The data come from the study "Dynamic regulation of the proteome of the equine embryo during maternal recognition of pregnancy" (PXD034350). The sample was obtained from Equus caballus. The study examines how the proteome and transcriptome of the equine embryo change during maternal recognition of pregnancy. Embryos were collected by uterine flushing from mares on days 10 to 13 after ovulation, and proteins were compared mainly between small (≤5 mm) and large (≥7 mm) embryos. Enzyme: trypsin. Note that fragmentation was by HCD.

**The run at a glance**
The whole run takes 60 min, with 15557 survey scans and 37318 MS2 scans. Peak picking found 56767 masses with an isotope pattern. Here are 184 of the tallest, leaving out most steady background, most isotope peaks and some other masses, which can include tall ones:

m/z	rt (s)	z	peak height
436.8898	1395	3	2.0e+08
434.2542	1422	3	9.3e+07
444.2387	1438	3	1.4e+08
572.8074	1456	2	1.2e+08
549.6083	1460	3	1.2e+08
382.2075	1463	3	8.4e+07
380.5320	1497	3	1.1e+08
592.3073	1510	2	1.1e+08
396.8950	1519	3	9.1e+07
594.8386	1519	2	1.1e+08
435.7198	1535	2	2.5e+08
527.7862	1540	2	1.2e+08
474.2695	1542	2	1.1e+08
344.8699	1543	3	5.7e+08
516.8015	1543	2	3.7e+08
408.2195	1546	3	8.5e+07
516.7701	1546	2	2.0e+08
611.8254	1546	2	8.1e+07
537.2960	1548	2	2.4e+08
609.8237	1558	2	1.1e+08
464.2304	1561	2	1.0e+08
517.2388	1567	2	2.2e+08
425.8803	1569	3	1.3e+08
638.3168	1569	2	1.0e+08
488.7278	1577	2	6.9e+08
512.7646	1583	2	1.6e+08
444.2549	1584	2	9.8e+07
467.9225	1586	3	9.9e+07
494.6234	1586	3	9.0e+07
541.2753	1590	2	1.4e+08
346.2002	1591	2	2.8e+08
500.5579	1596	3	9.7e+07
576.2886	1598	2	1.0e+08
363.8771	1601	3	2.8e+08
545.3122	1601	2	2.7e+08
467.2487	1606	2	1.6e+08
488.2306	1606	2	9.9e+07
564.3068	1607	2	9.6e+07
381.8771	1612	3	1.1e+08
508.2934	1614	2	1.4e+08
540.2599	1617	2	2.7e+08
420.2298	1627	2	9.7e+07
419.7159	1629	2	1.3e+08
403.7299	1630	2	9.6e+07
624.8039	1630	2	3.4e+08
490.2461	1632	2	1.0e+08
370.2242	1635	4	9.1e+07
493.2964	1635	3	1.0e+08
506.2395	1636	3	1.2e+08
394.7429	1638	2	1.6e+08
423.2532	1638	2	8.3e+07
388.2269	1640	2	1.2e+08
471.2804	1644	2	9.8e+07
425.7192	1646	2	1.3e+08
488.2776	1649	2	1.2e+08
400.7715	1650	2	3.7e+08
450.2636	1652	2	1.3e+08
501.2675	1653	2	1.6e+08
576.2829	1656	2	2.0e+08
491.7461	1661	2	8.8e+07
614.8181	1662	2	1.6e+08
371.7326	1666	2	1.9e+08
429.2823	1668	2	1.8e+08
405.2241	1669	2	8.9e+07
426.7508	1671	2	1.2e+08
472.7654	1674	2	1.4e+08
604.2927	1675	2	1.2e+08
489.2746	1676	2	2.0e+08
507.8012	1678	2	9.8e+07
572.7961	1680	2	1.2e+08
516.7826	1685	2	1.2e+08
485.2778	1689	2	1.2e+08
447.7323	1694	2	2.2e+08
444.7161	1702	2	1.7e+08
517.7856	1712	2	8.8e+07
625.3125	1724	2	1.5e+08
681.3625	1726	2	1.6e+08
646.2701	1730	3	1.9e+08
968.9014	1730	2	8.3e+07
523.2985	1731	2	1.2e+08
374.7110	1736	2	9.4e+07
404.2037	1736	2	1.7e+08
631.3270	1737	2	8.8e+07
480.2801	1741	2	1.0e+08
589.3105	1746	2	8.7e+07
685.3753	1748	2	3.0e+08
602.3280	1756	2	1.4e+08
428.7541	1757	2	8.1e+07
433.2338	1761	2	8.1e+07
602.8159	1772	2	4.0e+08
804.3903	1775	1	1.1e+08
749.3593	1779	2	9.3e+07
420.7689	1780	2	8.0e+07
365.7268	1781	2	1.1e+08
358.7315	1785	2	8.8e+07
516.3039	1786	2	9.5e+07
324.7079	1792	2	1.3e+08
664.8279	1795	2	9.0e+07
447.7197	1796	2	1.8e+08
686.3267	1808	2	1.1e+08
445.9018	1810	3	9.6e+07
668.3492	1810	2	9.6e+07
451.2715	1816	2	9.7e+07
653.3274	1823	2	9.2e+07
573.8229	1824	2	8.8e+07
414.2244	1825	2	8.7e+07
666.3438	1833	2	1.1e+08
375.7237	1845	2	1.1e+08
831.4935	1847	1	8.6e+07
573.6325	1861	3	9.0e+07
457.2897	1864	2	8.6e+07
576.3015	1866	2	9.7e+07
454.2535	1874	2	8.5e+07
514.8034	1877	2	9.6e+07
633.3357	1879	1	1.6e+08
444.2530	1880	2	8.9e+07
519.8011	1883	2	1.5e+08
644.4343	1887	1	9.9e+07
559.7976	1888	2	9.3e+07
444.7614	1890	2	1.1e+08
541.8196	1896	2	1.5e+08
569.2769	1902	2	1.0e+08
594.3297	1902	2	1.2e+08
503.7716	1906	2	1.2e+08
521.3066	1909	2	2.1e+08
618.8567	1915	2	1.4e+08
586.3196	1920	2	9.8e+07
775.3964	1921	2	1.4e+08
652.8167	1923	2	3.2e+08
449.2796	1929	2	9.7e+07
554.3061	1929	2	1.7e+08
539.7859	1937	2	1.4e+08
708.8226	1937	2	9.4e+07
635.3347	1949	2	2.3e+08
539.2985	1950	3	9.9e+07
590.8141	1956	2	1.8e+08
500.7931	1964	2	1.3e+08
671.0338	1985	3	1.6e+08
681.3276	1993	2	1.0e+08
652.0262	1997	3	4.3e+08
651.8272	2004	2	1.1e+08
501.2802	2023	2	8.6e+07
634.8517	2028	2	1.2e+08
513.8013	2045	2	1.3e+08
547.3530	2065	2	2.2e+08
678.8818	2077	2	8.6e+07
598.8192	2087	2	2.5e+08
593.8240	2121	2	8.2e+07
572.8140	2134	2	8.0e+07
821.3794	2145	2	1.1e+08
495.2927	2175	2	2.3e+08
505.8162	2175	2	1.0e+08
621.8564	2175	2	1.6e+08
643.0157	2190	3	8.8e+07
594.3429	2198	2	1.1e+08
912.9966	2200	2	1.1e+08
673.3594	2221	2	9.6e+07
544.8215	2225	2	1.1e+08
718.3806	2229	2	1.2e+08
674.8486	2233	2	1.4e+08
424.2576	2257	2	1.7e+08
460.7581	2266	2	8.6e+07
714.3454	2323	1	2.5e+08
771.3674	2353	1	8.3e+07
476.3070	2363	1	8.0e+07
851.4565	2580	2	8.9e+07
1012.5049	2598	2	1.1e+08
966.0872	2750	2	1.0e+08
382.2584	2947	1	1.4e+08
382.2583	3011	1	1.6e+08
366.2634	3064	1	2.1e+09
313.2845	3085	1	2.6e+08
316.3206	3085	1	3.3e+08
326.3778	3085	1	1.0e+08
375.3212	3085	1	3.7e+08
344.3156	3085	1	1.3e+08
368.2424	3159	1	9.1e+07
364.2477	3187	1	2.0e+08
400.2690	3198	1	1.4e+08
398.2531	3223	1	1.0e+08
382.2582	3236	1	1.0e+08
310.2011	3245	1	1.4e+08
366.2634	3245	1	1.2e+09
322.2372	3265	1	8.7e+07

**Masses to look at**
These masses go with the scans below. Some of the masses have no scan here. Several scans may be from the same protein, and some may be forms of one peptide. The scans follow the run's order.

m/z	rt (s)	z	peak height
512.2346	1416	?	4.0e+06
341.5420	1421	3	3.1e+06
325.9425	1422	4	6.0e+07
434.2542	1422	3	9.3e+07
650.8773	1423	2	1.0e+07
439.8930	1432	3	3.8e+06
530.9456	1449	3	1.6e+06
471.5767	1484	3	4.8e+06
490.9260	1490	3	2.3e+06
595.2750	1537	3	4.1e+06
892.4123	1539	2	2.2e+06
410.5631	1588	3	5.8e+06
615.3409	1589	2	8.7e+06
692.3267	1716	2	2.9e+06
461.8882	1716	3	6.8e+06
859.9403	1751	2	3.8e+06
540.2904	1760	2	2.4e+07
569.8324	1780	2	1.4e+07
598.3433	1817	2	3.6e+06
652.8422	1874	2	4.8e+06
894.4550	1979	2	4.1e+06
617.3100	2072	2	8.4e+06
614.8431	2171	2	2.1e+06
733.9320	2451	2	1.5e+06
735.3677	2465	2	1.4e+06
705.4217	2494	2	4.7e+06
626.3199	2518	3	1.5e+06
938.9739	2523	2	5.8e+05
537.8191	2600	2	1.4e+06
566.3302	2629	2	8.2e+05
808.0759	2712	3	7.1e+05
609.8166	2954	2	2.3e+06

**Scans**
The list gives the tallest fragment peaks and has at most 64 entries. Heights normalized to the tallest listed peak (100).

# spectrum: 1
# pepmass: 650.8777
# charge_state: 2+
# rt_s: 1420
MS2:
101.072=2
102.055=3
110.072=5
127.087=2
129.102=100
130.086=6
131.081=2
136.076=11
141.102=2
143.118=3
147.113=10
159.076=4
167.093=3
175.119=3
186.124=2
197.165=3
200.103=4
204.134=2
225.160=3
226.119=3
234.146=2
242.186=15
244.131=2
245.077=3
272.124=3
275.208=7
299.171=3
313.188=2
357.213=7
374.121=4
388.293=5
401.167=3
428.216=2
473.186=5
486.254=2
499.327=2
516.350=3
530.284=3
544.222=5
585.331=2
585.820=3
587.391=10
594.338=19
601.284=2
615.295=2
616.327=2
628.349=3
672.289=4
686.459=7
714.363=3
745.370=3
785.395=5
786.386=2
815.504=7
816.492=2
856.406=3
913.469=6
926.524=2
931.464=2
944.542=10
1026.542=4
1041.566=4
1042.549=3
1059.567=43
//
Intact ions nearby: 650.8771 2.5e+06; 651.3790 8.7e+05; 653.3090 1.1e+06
Interpreted peaks:
mz,ion
147.113,y1+
275.208,y2+
388.293,y3+
516.350,y4+
587.391,y5+
686.459,y6+
815.504,y7+
944.542,y8+
1059.567,y9+
530.284,y9++
594.338,y10++
242.186,b2+
357.213,b3+
486.254,b4+
615.295,b5+
714.363,b6+
785.395,b7+
913.469,b8+
1026.542,b9+
129.102,y1-H2O+
130.086,y1-NH3+
499.327,y4-NH3+
926.524,y8-H2O+
1041.566,y9-H2O+
1042.549,y9-NH3+
585.331,y10-H2O++
585.820,y10-NH3++
225.160,b2-NH3+
200.103,internal AQ
244.131,internal KD
245.077,internal DE
299.171,internal VAQ
313.188,internal AQL
374.121,internal DEE
428.216,internal EVAQ
473.186,internal DEEV
101.072,immonium Q
102.055,immonium E
What it could be:
- LKDEEVAQLKK | 99%
Protein: L-lactate dehydrogenase (LDHB, A0A3Q2LJK9)

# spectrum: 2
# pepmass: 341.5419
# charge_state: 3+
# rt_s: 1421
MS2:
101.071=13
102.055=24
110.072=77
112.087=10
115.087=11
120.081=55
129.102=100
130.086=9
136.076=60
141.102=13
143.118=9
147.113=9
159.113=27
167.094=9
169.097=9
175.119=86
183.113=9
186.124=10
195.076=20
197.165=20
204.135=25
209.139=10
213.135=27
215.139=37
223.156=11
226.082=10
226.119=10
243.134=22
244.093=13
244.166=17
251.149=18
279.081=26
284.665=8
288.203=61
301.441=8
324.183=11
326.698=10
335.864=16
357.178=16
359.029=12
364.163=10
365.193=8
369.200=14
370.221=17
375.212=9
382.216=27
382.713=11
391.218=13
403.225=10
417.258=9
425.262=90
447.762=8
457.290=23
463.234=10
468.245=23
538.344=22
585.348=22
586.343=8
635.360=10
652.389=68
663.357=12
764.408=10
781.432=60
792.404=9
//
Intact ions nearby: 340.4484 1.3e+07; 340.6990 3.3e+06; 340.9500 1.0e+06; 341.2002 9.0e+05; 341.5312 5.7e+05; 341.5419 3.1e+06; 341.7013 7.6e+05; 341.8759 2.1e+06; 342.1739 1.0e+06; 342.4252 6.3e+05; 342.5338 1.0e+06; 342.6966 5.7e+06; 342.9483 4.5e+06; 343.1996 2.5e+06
Interpreted peaks:
mz,ion
175.119,y1+
288.203,y2+
425.262,y3+
213.135,y3++
538.344,y4+
652.389,y5+
326.698,y5++
781.432,y6+
391.218,y6++
447.762,y7++
635.360,y5-NH3+
764.408,y6-NH3+
382.216,y6-H2O++
468.245,b4-NH3+
335.864,p-NH3+++
215.139,internal IE-CO
223.156,internal IH-CO
226.082,internal EN-H2O
243.134,internal IE
244.093,internal EN
251.149,internal IH
357.178,internal IEN
365.193,internal NIH
102.055,immonium E
110.072,immonium H
112.087,immonium R-NH3
What it could be:
- KIENIHIR | 99%
Protein: AP-3 complex subunit beta (AP3B1, F6TRW4)

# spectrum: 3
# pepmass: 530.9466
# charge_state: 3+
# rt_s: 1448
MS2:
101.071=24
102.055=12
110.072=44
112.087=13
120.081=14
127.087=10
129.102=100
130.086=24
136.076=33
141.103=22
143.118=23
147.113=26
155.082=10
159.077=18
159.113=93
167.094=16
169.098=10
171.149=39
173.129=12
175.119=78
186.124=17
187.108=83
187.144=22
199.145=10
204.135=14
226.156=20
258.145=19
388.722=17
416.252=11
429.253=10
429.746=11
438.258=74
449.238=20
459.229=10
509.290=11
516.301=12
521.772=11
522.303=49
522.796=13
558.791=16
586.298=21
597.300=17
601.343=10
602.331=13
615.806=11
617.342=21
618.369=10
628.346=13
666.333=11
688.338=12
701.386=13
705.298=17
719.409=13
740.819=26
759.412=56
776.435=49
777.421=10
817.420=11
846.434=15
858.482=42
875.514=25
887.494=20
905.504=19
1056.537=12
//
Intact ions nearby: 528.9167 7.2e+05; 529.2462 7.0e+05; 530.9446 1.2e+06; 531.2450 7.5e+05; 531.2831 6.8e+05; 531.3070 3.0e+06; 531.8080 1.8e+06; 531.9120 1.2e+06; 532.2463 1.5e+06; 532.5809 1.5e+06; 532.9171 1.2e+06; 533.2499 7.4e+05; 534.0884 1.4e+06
Interpreted peaks:
mz,ion
147.113,y1+
449.238,y5+
586.298,y6+
1056.537,y10+
597.300,y11++
199.145,b2+
129.102,y1-H2O+
130.086,y1-NH3+
258.145,y3-NH3+
688.338,y13-NH3++
171.149,a2+
101.071,immonium Q
102.055,immonium E
110.072,immonium H
What it could be:
- VVQAHEDIIHSSGAK | 90%
Protein: Quinone oxidoreductase (CRYZ, F6WB51)

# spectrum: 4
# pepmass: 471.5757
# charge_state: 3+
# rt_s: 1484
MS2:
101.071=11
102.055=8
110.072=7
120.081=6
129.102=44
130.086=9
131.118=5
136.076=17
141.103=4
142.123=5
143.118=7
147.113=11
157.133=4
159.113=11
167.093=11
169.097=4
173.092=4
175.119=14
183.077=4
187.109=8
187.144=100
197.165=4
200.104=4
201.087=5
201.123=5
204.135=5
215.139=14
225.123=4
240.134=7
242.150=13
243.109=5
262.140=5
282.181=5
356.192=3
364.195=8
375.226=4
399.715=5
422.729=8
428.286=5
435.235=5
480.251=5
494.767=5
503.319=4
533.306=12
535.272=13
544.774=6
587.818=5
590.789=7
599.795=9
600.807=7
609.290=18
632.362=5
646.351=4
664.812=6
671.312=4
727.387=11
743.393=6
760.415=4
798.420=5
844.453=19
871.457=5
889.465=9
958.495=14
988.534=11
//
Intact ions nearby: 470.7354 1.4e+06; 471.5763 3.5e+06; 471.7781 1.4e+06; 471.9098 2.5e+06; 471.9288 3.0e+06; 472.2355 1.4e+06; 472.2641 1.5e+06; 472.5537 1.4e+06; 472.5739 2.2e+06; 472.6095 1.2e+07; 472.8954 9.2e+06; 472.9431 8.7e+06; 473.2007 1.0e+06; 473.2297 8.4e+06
Interpreted peaks:
mz,ion
175.119,y1+
533.306,y5+
727.387,y6+
364.195,y6++
798.420,y7+
399.715,y7++
435.235,y8++
535.272,y10++
599.795,y11++
215.139,b2+
590.789,y11-H2O++
187.144,a2+
102.055,immonium E
110.072,immonium H
What it could be:
- TIEAEAAH(+57.02)GTVTR | 75%
Protein: Isocitrate dehydrogenase [NADP] (IDH2, A0A5F5PUT8), if the peptide is right

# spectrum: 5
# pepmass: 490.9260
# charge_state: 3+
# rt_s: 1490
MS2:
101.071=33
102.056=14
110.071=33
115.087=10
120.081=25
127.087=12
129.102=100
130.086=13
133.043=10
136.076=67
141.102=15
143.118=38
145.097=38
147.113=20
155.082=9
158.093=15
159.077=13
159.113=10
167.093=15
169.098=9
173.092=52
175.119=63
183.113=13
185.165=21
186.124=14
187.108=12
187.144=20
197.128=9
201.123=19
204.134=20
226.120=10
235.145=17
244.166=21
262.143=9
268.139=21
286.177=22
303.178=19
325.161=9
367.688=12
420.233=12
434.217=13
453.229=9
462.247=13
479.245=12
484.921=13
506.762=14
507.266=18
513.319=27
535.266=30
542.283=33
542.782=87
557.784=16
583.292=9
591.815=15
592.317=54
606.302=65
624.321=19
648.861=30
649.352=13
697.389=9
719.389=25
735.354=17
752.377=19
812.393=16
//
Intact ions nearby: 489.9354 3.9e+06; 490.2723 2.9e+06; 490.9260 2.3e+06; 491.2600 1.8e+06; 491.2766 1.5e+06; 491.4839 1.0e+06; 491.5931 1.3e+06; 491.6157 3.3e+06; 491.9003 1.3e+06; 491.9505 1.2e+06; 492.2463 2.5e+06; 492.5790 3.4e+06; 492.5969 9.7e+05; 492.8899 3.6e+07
Interpreted peaks:
mz,ion
175.119,y1+
434.217,y3+
535.266,y4+
268.139,y4++
606.302,y5+
719.389,y6+
624.321,b5+
752.377,b6+
325.161,b2-NH3+
735.354,b6-NH3+
367.688,b6-H2O++
158.093,a1+
484.921,p-H2O+++
286.177,internal IAT
101.071,immonium Q
133.043,immonium C(cam)
What it could be:
- (+57.02)-QRPGQQIATC(+57.02)VR | 70%
Protein: Cold shock domain-containing protein E1 (CSDE1, F6QY89), if the peptide is right

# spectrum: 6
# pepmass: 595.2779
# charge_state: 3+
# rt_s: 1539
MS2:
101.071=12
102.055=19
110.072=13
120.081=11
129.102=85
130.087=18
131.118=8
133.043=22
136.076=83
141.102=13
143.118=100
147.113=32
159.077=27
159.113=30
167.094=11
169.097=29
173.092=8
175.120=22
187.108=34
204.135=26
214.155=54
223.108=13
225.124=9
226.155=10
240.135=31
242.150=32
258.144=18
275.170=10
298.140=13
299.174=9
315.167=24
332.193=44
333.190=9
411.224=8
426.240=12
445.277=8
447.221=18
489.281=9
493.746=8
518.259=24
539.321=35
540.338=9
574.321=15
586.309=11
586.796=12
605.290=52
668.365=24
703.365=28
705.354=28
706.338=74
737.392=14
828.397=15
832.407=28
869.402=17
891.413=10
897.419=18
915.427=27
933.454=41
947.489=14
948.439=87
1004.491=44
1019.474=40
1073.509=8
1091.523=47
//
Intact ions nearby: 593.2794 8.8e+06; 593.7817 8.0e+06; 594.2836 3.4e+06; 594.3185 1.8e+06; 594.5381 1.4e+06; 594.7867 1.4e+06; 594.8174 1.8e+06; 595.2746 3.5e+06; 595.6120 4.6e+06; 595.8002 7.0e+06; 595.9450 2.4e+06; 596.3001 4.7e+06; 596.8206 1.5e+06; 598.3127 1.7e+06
Interpreted peaks:
mz,ion
147.113,y1+
275.170,y2+
332.193,y3+
447.221,y4+
518.259,y5+
605.290,y6+
706.338,y7+
869.402,y8+
226.155,b2+
426.240,b4+
539.321,b5+
668.365,b6+
828.397,b7+
915.427,b8+
129.102,y1-H2O+
130.087,y1-NH3+
258.144,y2-NH3+
315.167,y3-NH3+
169.097,b3-H2O++
897.419,b8-H2O+
298.140,internal PEA
411.224,internal PEAI
101.071,immonium Q
102.055,immonium E
133.043,immonium C(cam)
136.076,immonium Y
What it could be:
- KPEAIEC(+57.02)SYTSADGQK | 99%
Protein: 7-dehydrocholesterol reductase (DHCR7, F6TQP5)

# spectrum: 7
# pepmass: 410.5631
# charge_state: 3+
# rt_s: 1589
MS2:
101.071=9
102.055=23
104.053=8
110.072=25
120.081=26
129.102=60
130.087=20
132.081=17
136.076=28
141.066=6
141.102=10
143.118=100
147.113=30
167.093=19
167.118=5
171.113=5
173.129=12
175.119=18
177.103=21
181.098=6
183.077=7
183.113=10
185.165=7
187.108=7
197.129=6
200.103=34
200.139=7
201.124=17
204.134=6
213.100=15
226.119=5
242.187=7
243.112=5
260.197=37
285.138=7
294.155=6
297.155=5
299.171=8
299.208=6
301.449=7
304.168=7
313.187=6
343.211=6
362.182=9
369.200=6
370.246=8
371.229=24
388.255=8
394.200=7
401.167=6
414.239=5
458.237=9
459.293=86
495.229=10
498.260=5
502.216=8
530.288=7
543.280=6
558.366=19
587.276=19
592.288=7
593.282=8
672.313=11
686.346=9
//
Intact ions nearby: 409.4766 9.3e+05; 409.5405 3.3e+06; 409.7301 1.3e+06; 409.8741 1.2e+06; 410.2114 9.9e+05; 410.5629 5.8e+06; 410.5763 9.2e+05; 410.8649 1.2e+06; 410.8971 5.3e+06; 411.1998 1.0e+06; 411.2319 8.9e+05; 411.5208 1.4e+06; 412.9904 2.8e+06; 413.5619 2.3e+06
Interpreted peaks:
mz,ion
147.113,y1+
260.197,y2+
388.255,y3+
459.293,y4+
558.366,y5+
530.288,y9++
171.113,b1+
299.208,b2+
414.239,b3+
543.280,b4+
129.102,y1-H2O+
130.087,y1-NH3+
242.187,y2-H2O+
370.246,y3-H2O+
371.229,y3-NH3+
141.102,b2-H2O++
143.118,a1+
299.171,internal VAQ
313.187,internal AQL
502.216,internal KDEE
101.071,immonium Q
102.055,immonium E
What it could be:
- (+57.02)-LKDEEVAQLK | 85%
Protein: L-lactate dehydrogenase (LDHB, A0A3Q2LJK9)

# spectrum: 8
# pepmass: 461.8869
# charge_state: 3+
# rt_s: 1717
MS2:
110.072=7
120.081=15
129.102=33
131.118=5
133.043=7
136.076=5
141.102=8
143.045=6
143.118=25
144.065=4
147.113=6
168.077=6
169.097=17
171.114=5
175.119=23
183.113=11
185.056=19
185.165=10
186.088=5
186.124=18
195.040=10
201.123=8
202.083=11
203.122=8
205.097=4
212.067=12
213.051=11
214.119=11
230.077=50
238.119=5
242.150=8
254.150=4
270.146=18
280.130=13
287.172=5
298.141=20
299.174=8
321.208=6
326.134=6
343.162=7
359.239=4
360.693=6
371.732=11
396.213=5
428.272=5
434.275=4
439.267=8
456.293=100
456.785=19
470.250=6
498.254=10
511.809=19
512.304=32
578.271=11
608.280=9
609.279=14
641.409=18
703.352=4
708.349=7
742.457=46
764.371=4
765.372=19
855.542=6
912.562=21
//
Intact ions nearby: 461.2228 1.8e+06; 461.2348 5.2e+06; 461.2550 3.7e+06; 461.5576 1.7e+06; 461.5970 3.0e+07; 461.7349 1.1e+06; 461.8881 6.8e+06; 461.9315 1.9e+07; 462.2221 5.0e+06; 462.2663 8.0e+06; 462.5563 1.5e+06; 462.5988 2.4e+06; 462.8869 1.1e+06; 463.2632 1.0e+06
Interpreted peaks:
mz,ion
175.119,y1+
360.693,y5++
396.213,y6++
498.254,y8++
578.271,y9++
703.352,y5-NH3+
201.123,a2+
120.081,immonium F
133.043,immonium C(cam)
136.076,immonium Y
What it could be:
- EVC(+57.02)GFAPYERR | 85%
Protein: 60S ribosomal protein L36 (RPL36, A0A3Q2LT36)

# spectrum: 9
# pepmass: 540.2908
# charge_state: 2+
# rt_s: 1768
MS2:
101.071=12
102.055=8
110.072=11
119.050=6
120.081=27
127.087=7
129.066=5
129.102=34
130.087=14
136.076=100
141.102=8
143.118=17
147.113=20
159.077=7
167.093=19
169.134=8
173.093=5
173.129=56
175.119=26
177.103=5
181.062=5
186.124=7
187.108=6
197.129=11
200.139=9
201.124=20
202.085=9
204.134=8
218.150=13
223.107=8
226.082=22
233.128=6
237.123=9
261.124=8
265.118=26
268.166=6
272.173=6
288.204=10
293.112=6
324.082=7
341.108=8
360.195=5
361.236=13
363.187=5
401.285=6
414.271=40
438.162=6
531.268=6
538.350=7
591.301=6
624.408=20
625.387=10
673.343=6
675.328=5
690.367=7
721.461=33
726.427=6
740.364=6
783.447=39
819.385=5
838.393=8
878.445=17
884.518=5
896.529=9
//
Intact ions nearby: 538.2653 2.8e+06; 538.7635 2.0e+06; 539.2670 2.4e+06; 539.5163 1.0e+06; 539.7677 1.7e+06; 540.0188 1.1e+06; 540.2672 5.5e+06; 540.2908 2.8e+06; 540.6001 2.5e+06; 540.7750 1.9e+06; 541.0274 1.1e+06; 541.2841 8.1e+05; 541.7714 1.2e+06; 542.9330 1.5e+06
Interpreted peaks:
mz,ion
147.113,y1+
218.150,y2+
414.271,y4+
624.408,y6+
721.461,y7+
361.236,y7++
129.102,y1-H2O+
130.087,y1-NH3+
200.139,y2-H2O+
201.124,y2-NH3+
226.082,b2-H2O+
341.108,b3-H2O+
438.162,b4-H2O+
102.055,a1+
268.166,internal PVA
What it could be:
- ENDPPIPVAK | 90%
Protein: Protein disulfide-isomerase (PDIA4, F6WGL8)

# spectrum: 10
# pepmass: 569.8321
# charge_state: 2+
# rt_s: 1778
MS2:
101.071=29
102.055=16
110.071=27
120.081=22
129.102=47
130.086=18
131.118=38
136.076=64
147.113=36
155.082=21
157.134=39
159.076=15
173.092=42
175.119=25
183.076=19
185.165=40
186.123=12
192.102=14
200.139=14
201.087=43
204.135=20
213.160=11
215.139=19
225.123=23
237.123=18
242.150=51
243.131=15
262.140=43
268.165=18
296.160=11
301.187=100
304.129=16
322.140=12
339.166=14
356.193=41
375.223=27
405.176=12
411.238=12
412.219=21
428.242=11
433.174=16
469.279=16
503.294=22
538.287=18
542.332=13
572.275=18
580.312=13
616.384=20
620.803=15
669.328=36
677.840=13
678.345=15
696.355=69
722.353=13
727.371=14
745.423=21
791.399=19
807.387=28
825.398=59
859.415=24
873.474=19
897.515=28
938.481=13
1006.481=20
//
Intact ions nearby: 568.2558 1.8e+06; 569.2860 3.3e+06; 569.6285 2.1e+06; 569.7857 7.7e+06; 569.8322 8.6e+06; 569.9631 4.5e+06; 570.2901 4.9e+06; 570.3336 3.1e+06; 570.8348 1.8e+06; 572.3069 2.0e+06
Interpreted peaks:
mz,ion
147.113,y1+
204.135,y2+
301.187,y3+
542.332,y5+
897.515,y8+
242.150,b2+
356.193,b3+
469.279,b4+
129.102,y1-H2O+
130.086,y1-NH3+
186.123,y2-H2O+
411.238,y4-H2O+
412.219,y4-NH3+
225.123,b2-NH3+
339.166,b3-NH3+
580.312,b5-NH3+
101.071,immonium Q
What it could be:
- LQNLQLQPGK | 99%
Protein: Sterol carrier protein 2 (SCP2, A0A9L0RZ58)

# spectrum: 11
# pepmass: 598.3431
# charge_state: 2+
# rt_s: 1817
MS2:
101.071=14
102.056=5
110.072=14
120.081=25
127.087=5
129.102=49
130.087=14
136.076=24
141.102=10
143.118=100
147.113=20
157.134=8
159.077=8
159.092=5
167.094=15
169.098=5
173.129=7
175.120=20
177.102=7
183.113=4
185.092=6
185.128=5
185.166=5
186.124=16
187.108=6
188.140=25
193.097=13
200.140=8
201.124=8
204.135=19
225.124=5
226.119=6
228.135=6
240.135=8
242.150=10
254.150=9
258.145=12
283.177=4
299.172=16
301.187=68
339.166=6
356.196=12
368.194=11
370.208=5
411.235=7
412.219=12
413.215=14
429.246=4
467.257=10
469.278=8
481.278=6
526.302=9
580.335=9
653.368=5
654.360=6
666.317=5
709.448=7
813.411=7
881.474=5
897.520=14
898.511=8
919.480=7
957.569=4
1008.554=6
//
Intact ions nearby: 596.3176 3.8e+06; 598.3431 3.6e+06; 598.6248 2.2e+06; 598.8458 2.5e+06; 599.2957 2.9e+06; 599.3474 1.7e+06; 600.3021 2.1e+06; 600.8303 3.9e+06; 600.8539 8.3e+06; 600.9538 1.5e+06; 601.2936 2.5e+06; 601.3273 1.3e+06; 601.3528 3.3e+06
Compared with scan 10, the neutral mass is about 57.02 Da heavier. The peaks in common include that scan's y1+, y2+, y3+ and y8+. Shifted by that mass: scan 10's b2+ to 299.172, b3+ to 413.215, b4+ to 526.302.
Interpreted peaks:
mz,ion
147.113,y1+
204.135,y2+
301.187,y3+
429.246,y4+
897.520,y8+
299.172,b2+
413.215,b3+
526.302,b4+
654.360,b5+
129.102,y1-H2O+
130.087,y1-NH3+
186.124,y2-H2O+
187.108,y2-NH3+
283.177,y3-H2O+
411.235,y4-H2O+
412.219,y4-NH3+
653.368,y6-NH3+
1008.554,y9-NH3+
143.118,a1+
356.196,internal QNL
370.208,internal QLQ
469.278,internal NLQL
101.071,immonium Q
What it could be:
- (+57.02)-LQNLQLQPGK | 75%
Protein: Sterol carrier protein 2 (SCP2, A0A9L0RZ58), if the peptide is right

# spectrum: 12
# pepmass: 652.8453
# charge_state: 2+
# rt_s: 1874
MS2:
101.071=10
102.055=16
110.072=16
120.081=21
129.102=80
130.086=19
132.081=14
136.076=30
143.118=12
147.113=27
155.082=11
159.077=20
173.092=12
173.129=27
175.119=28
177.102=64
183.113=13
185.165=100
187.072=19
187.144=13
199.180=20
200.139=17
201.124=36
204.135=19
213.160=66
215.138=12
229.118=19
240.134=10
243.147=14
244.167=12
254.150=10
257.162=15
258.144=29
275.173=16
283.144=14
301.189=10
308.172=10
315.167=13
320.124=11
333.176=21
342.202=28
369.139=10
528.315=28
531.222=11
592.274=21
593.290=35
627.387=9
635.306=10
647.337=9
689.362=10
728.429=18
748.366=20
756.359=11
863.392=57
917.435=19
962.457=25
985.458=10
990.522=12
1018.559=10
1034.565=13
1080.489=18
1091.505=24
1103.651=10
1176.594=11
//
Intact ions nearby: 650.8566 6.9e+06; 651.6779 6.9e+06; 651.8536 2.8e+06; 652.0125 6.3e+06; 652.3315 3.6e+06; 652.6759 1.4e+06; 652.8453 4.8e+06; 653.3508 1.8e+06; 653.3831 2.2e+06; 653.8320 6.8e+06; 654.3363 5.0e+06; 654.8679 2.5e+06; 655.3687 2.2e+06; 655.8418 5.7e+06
Interpreted peaks:
mz,ion
147.113,y1+
275.173,y2+
689.362,y5+
1176.594,y10+
917.435,b8+
129.102,y1-H2O+
130.086,y1-NH3+
257.162,y2-H2O+
258.144,y2-NH3+
101.071,immonium Q
What it could be:
- KSADTLWDIQK | 90%
Protein: L-lactate dehydrogenase (LDHB, A0A3Q2LJK9)

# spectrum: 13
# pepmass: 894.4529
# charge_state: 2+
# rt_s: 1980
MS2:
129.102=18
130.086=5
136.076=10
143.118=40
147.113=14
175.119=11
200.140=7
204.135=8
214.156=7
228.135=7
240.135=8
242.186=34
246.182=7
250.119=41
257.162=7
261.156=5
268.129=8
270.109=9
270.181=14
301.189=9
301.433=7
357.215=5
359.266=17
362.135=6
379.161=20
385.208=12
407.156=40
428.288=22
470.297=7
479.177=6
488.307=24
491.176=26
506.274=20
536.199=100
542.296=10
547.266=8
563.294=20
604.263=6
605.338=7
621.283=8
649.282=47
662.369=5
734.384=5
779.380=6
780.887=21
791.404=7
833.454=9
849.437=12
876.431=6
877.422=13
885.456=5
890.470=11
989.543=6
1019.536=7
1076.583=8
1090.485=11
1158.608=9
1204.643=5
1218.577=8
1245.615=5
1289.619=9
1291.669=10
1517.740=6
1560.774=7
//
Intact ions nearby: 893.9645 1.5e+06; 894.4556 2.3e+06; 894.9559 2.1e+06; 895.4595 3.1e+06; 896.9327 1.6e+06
Interpreted peaks:
mz,ion
175.119,y1+
506.274,y4+
605.338,y5+
791.404,y6+
890.470,y7+
989.543,y8+
1076.583,y9+
1204.643,y10+
1291.669,y11+
1560.774,y14+
780.887,y14++
228.135,b2+
200.140,a2+
885.456,p-H2O++
136.076,immonium Y
What it could be:
- INPDGSQSVVE(+57.02)VPYAR | 65%
Protein: Canopy FGF signaling regulator 2 (F7DEN7), if the peptide is right

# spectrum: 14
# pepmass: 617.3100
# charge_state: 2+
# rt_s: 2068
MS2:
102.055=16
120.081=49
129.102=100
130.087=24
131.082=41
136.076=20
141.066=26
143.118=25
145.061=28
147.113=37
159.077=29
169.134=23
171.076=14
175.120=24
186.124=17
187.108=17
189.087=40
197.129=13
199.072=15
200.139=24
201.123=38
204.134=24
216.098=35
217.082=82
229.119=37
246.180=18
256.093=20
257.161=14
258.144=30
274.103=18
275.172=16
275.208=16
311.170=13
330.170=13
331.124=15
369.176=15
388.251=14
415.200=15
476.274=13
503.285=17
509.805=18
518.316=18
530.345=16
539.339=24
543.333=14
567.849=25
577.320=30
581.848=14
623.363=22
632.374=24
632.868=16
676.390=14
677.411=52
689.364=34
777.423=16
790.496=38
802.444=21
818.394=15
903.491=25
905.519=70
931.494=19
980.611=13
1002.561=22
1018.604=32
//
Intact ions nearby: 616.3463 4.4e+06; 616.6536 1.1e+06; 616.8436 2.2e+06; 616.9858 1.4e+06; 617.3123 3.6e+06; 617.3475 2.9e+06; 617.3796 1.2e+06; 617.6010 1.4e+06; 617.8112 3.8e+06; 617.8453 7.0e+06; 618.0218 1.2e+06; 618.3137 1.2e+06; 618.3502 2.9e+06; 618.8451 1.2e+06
Against scan 12, this peptide measures about 71.07 Da lighter. Recurring here: that scan's y1+, y2+ and y5+.
Interpreted peaks:
mz,ion
147.113,y1+
275.172,y2+
388.251,y3+
503.285,y4+
689.364,y5+
802.444,y6+
903.491,y7+
145.061,b1+
216.098,b2+
331.124,b3+
129.102,y1-H2O+
130.087,y1-NH3+
257.161,y2-H2O+
258.144,y2-NH3+
What it could be:
- (+57.02)-SADTLWDIQK | 55%
- SAD(+57.02)TLWDIQK | 30%
The fragments leave the site open.
Protein: L-lactate dehydrogenase (LDHB, A0A3Q2LJK9)

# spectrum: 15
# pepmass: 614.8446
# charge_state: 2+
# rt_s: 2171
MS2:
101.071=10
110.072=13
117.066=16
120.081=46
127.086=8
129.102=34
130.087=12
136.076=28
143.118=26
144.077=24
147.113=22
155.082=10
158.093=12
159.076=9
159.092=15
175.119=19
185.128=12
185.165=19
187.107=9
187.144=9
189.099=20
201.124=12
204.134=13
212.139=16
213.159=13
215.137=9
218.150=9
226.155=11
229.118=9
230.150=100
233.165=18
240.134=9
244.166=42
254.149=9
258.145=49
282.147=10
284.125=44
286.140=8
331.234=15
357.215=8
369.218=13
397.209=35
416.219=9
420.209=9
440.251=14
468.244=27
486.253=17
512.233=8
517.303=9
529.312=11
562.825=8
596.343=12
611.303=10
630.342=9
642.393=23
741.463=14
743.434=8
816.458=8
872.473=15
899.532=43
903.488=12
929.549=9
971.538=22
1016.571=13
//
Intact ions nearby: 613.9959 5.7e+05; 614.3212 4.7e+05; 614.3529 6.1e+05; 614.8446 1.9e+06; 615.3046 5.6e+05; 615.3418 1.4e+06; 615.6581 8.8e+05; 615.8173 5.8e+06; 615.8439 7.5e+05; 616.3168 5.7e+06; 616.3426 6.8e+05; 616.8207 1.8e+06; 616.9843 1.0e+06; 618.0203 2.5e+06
Interpreted peaks:
mz,ion
147.113,y1+
244.166,y2+
630.342,y6+
743.434,y7+
872.473,y8+
971.538,y9+
258.145,b2+
357.215,b3+
486.253,b4+
129.102,y1-H2O+
130.087,y1-NH3+
226.155,y2-H2O+
240.134,b2-H2O+
468.244,b4-H2O+
117.066,a1+
230.150,a2+
What it could be:
- (+57.02)-SLVEIADTVPK | 65%
Protein: Importin 5 (IPO5, F7C5S4), if the peptide is right

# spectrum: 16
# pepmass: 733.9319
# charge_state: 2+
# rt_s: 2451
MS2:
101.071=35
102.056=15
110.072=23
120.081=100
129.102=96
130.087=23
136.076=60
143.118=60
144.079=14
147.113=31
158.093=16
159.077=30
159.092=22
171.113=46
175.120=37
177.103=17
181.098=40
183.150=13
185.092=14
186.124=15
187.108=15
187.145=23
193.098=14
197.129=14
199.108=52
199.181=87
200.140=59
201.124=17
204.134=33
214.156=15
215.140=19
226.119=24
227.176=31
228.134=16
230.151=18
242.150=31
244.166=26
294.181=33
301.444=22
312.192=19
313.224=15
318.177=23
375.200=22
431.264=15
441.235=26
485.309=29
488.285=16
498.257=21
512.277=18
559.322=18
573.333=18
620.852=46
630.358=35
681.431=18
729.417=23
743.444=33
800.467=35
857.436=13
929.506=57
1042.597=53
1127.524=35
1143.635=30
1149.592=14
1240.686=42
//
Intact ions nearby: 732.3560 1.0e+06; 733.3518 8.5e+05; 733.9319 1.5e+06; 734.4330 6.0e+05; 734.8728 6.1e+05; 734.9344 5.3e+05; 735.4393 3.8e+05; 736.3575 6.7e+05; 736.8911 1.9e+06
Interpreted peaks: none
What it could be: unknown

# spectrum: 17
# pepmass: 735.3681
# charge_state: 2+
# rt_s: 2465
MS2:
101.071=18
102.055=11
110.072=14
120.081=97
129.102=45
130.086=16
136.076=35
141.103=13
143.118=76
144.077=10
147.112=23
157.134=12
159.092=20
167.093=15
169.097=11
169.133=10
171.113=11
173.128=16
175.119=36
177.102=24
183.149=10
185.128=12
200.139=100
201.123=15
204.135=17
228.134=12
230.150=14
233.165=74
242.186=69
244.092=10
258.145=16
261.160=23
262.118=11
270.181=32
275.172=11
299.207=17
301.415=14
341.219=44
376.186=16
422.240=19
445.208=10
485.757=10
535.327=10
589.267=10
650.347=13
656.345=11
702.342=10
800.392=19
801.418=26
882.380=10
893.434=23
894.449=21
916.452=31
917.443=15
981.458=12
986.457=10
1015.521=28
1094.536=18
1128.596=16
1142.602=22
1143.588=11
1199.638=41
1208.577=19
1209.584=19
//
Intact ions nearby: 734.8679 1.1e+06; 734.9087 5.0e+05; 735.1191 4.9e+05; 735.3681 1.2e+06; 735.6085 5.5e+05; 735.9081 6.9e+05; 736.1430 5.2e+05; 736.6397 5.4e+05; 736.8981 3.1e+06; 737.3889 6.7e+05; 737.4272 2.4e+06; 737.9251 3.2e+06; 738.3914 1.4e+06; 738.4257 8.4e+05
Interpreted peaks:
mz,ion
147.112,y1+
275.172,y2+
422.240,y3+
535.327,y4+
650.347,y5+
893.434,y7+
1208.577,y10+
261.160,b2+
376.186,b3+
129.102,y1-H2O+
130.086,y1-NH3+
258.145,y2-NH3+
445.208,b4-H2O+
233.165,a2+
101.071,immonium Q
102.055,immonium E
120.081,immonium F
1209.584,y10+ isotope
What it could be:
- LFDSINEDLFQK with an M+1 precursor | 99%
Protein: Heat shock 70 kDa protein 13 (HSPA13, F6Z4B4)

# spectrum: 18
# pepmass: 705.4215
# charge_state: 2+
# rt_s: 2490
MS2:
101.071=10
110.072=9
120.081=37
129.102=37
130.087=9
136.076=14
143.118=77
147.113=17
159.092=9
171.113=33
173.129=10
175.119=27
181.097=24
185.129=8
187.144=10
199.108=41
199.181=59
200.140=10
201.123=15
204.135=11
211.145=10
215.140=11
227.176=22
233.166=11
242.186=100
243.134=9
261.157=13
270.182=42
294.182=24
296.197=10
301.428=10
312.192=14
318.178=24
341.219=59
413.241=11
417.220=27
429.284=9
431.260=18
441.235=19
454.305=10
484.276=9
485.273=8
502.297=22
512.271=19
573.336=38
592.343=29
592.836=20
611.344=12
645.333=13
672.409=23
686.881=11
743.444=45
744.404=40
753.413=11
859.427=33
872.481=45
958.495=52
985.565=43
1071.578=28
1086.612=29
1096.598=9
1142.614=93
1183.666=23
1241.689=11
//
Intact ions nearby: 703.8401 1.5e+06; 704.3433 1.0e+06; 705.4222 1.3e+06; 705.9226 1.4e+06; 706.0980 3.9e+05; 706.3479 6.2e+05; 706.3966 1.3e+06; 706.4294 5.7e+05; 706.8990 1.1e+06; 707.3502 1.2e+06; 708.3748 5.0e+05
Interpreted peaks:
mz,ion
147.113,y1+
261.157,y2+
318.178,y3+
431.260,y4+
502.297,y5+
573.336,y6+
672.409,y7+
743.444,y8+
872.481,y9+
985.565,y10+
1086.612,y11+
1183.666,y12+
592.343,y12++
227.176,b2+
129.102,y1-H2O+
130.087,y1-NH3+
485.273,y5-NH3+
484.276,y10-H2O++
199.181,a2+
294.182,internal LPT-H2O
312.192,internal LPT
413.241,internal LEAV
441.235,internal PTLE
512.271,internal PTLEA
611.344,internal PTLEAV
What it could be:
- ILPTLEAVAALGNK | 99%
Protein: Interleukin enhancer-binding factor 2 (ILF2, A0A3Q2HNK3)

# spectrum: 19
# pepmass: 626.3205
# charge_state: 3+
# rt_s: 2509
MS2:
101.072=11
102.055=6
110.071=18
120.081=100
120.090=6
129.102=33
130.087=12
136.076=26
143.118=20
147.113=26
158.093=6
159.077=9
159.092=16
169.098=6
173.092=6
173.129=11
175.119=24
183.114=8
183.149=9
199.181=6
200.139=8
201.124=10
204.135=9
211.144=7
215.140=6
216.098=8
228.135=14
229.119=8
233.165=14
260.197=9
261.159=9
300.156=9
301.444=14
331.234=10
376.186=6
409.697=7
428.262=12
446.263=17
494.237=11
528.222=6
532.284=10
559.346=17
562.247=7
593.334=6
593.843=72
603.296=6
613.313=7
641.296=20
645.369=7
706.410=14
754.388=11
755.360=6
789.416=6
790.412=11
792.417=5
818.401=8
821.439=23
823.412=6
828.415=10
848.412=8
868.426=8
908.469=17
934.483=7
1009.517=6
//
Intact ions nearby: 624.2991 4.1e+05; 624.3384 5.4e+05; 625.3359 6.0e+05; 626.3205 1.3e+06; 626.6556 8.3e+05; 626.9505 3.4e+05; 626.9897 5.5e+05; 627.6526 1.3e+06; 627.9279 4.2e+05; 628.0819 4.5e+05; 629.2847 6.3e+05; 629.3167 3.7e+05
Interpreted peaks:
mz,ion
147.113,y1+
260.197,y2+
331.234,y3+
446.263,y4+
559.346,y5+
706.410,y6+
821.439,y7+
908.469,y8+
1009.517,y9+
228.135,b2+
494.237,b4+
641.296,b5+
754.388,b6+
868.426,b7+
129.102,y1-H2O+
130.087,y1-NH3+
200.139,a2+
613.313,a5+
201.124,internal LD-CO
216.098,internal NT
229.119,internal LD
233.165,internal FL-CO
261.159,internal FL
300.156,internal LDA
376.186,internal DFL
528.222,internal NEHF
102.055,immonium E
110.071,immonium H
120.081,immonium F
What it could be:
- LNEHFLNTSDFLDAIK | 99%
Protein: Isocitrate dehydrogenase [NADP] (IDH2, A0A5F5PUT8)

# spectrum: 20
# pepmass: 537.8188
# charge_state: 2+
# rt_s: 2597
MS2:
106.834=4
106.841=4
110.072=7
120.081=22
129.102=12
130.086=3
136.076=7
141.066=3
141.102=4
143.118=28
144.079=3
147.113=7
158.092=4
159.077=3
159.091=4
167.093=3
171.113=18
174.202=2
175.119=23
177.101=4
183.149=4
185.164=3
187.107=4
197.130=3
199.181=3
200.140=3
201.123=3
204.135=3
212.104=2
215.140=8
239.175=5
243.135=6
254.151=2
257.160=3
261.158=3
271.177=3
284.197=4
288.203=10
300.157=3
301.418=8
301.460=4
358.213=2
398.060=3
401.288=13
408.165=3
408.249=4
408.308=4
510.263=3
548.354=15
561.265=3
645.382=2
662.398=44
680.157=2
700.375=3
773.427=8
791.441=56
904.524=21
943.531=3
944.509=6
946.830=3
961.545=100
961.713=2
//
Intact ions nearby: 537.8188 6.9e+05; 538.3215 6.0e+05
Interpreted peaks:
mz,ion
175.119,y1+
288.203,y2+
401.288,y3+
548.354,y4+
662.398,y5+
791.441,y6+
904.524,y7+
961.545,y8+
171.113,b2+
284.197,b3+
158.092,y1-NH3+
271.177,y2-NH3+
773.427,y6-H2O+
943.531,y8-H2O+
143.118,a2+
215.140,internal LE-CO
243.135,internal LE
261.158,internal FL
300.157,internal GLE
120.081,immonium F
What it could be:
- IGLENFLLR | 99%
Protein: Sorting nexin-4 (SNX4, F6Y397)

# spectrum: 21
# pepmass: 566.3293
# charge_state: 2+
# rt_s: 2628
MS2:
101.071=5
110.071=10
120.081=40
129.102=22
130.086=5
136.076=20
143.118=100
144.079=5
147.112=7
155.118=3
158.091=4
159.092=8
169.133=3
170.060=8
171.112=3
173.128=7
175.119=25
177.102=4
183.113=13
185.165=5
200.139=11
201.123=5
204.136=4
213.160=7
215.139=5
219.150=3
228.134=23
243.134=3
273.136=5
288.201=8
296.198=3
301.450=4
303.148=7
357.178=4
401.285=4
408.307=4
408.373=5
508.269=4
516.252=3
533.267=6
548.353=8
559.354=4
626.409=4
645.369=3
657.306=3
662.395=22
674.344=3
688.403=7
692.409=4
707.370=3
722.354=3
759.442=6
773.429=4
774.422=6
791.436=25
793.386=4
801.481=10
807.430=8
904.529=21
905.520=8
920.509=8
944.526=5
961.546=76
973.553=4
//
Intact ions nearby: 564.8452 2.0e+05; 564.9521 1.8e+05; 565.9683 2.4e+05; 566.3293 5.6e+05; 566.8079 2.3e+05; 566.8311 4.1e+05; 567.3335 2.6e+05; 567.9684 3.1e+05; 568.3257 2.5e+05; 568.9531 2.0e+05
Compared with scan 20, this peptide measures about 57.02 Da heavier. Shared peaks include scan 20's y1+, y2+, y3+, y4+, y5+, y6+, y7+ and y8+. Shifted by that mass: scan 20's b2+ to 228.134.
Interpreted peaks:
mz,ion
175.119,y1+
288.201,y2+
401.285,y3+
548.353,y4+
662.395,y5+
791.436,y6+
904.529,y7+
961.546,y8+
171.112,b1+
228.134,b2+
158.091,y1-NH3+
645.369,y5-NH3+
773.429,y6-H2O+
774.422,y6-NH3+
944.526,y8-NH3+
143.118,a1+
200.139,a2+
215.139,internal LE-CO
243.134,internal LE
357.178,internal LEN
120.081,immonium F
What it could be:
- (+57.02)-IGLENFLLR | 85%
Protein: Sorting nexin-4 (SNX4, F6Y397)

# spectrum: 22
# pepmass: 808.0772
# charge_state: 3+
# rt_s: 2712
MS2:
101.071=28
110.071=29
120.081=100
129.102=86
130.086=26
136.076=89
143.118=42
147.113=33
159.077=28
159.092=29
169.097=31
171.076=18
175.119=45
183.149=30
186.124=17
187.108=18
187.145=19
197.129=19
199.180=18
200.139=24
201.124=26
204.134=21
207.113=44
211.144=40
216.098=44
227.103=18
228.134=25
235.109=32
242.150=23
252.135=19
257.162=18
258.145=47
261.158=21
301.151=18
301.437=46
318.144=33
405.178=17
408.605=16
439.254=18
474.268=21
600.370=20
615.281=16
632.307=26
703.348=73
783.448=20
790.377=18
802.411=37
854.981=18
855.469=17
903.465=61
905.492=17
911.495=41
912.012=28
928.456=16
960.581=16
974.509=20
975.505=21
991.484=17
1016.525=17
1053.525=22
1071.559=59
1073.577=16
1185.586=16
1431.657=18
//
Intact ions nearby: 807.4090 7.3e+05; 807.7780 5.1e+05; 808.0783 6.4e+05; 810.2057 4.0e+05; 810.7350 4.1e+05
Interpreted peaks:
mz,ion
175.119,y1+
632.307,y5+
703.348,y6+
802.411,y7+
903.465,y8+
1071.559,y10+
1185.586,y11+
235.109,b2+
974.509,b9+
615.281,y5-NH3+
1053.525,y10-H2O+
318.144,b3-H2O+
405.178,b4-H2O+
207.113,a2+
439.254,internal PLID
101.071,immonium Q
120.081,immonium F
136.076,immonium Y
975.505,b9+ isotope
What it could be:
- AYTSPLIDLFNNPATVAQNSQR with an M+2 precursor | 50%
- AYTSPLIDLFN(+0.98)NPATVAQNSQR with an M+1 precursor | 35%
- AYTSPLIDLFNN(+0.98)PATVAQNSQR with an M+1 precursor | 5%
A deamidated peptide is hard to tell from a heavier isotope of the unmodified one.
Protein: BAR/IMD domain-containing adapter protein 2-like 1 (BAIAP2L1, F6QUR8)

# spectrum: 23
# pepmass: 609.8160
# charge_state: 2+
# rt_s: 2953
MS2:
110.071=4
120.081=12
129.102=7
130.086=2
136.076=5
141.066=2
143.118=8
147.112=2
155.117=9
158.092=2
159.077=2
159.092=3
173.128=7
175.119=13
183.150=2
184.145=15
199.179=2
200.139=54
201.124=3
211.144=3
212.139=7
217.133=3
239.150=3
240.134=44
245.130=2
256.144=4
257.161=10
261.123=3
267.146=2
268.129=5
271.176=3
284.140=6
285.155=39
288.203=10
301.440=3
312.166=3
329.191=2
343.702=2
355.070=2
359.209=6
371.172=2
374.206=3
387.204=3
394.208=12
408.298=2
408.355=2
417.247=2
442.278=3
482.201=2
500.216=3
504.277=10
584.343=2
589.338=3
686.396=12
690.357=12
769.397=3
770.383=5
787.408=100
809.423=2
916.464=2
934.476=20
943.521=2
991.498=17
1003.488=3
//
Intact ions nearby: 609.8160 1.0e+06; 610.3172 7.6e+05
Interpreted peaks: none
What it could be: no peptide assigned

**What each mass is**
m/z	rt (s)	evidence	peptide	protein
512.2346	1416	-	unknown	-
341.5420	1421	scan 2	KIENIHIR	AP3B1
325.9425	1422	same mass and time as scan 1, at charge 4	LKDEEVAQLKK	LDHB
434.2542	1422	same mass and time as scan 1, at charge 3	LKDEEVAQLKK	LDHB
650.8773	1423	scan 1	LKDEEVAQLKK	LDHB
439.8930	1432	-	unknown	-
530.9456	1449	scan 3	VVQAHEDIIHSSGAK	CRYZ
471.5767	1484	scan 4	TIEAEAAH(+57.02)GTVTR (uncertain)	IDH2, if the peptide is right
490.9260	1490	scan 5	(+57.02)-QRPGQQIATC(+57.02)VR (uncertain)	CSDE1, if the peptide is right
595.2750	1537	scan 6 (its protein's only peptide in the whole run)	KPEAIEC(+57.02)SYTSADGQK	DHCR7 (rests on one peptide)
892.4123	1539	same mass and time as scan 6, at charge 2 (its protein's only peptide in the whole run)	KPEAIEC(+57.02)SYTSADGQK	DHCR7 (rests on one peptide)
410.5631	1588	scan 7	(+57.02)-LKDEEVAQLK	LDHB
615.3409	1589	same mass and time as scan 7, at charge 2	(+57.02)-LKDEEVAQLK	LDHB
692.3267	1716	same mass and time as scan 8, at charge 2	EVC(+57.02)GFAPYERR	RPL36
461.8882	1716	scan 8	EVC(+57.02)GFAPYERR	RPL36
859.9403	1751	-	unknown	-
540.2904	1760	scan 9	ENDPPIPVAK	PDIA4
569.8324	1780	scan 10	LQNLQLQPGK	SCP2
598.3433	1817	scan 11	(+57.02)-LQNLQLQPGK (uncertain)	SCP2, if the peptide is right
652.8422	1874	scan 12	KSADTLWDIQK	LDHB
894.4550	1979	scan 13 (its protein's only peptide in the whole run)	INPDGSQSVVE(+57.02)VPYAR (uncertain)	Canopy FGF signaling regulator 2 (F7DEN7), if the peptide is right (rests on one peptide)
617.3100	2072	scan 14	(+57.02)-SADTLWDIQK (site uncertain)	LDHB
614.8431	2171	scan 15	(+57.02)-SLVEIADTVPK (uncertain)	IPO5, if the peptide is right
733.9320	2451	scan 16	unknown	-
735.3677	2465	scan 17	LFDSINEDLFQK with an M+1 precursor	HSPA13
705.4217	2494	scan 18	ILPTLEAVAALGNK	ILF2
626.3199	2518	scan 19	LNEHFLNTSDFLDAIK	IDH2
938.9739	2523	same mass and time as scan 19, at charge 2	LNEHFLNTSDFLDAIK	IDH2
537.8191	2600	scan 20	IGLENFLLR	SNX4
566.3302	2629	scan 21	(+57.02)-IGLENFLLR	SNX4
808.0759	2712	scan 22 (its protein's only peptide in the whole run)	AYTSPLIDLFNNPATVAQNSQR with an M+2 precursor (uncertain)	BAIAP2L1 (rests on one peptide)
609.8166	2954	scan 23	unknown	-

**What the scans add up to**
- Scans 1, 7, 12 and 14: 4 peptides of L-lactate dehydrogenase (LDHB, A0A3Q2LJK9). These scans cover residues 365-385 of its 390 residues.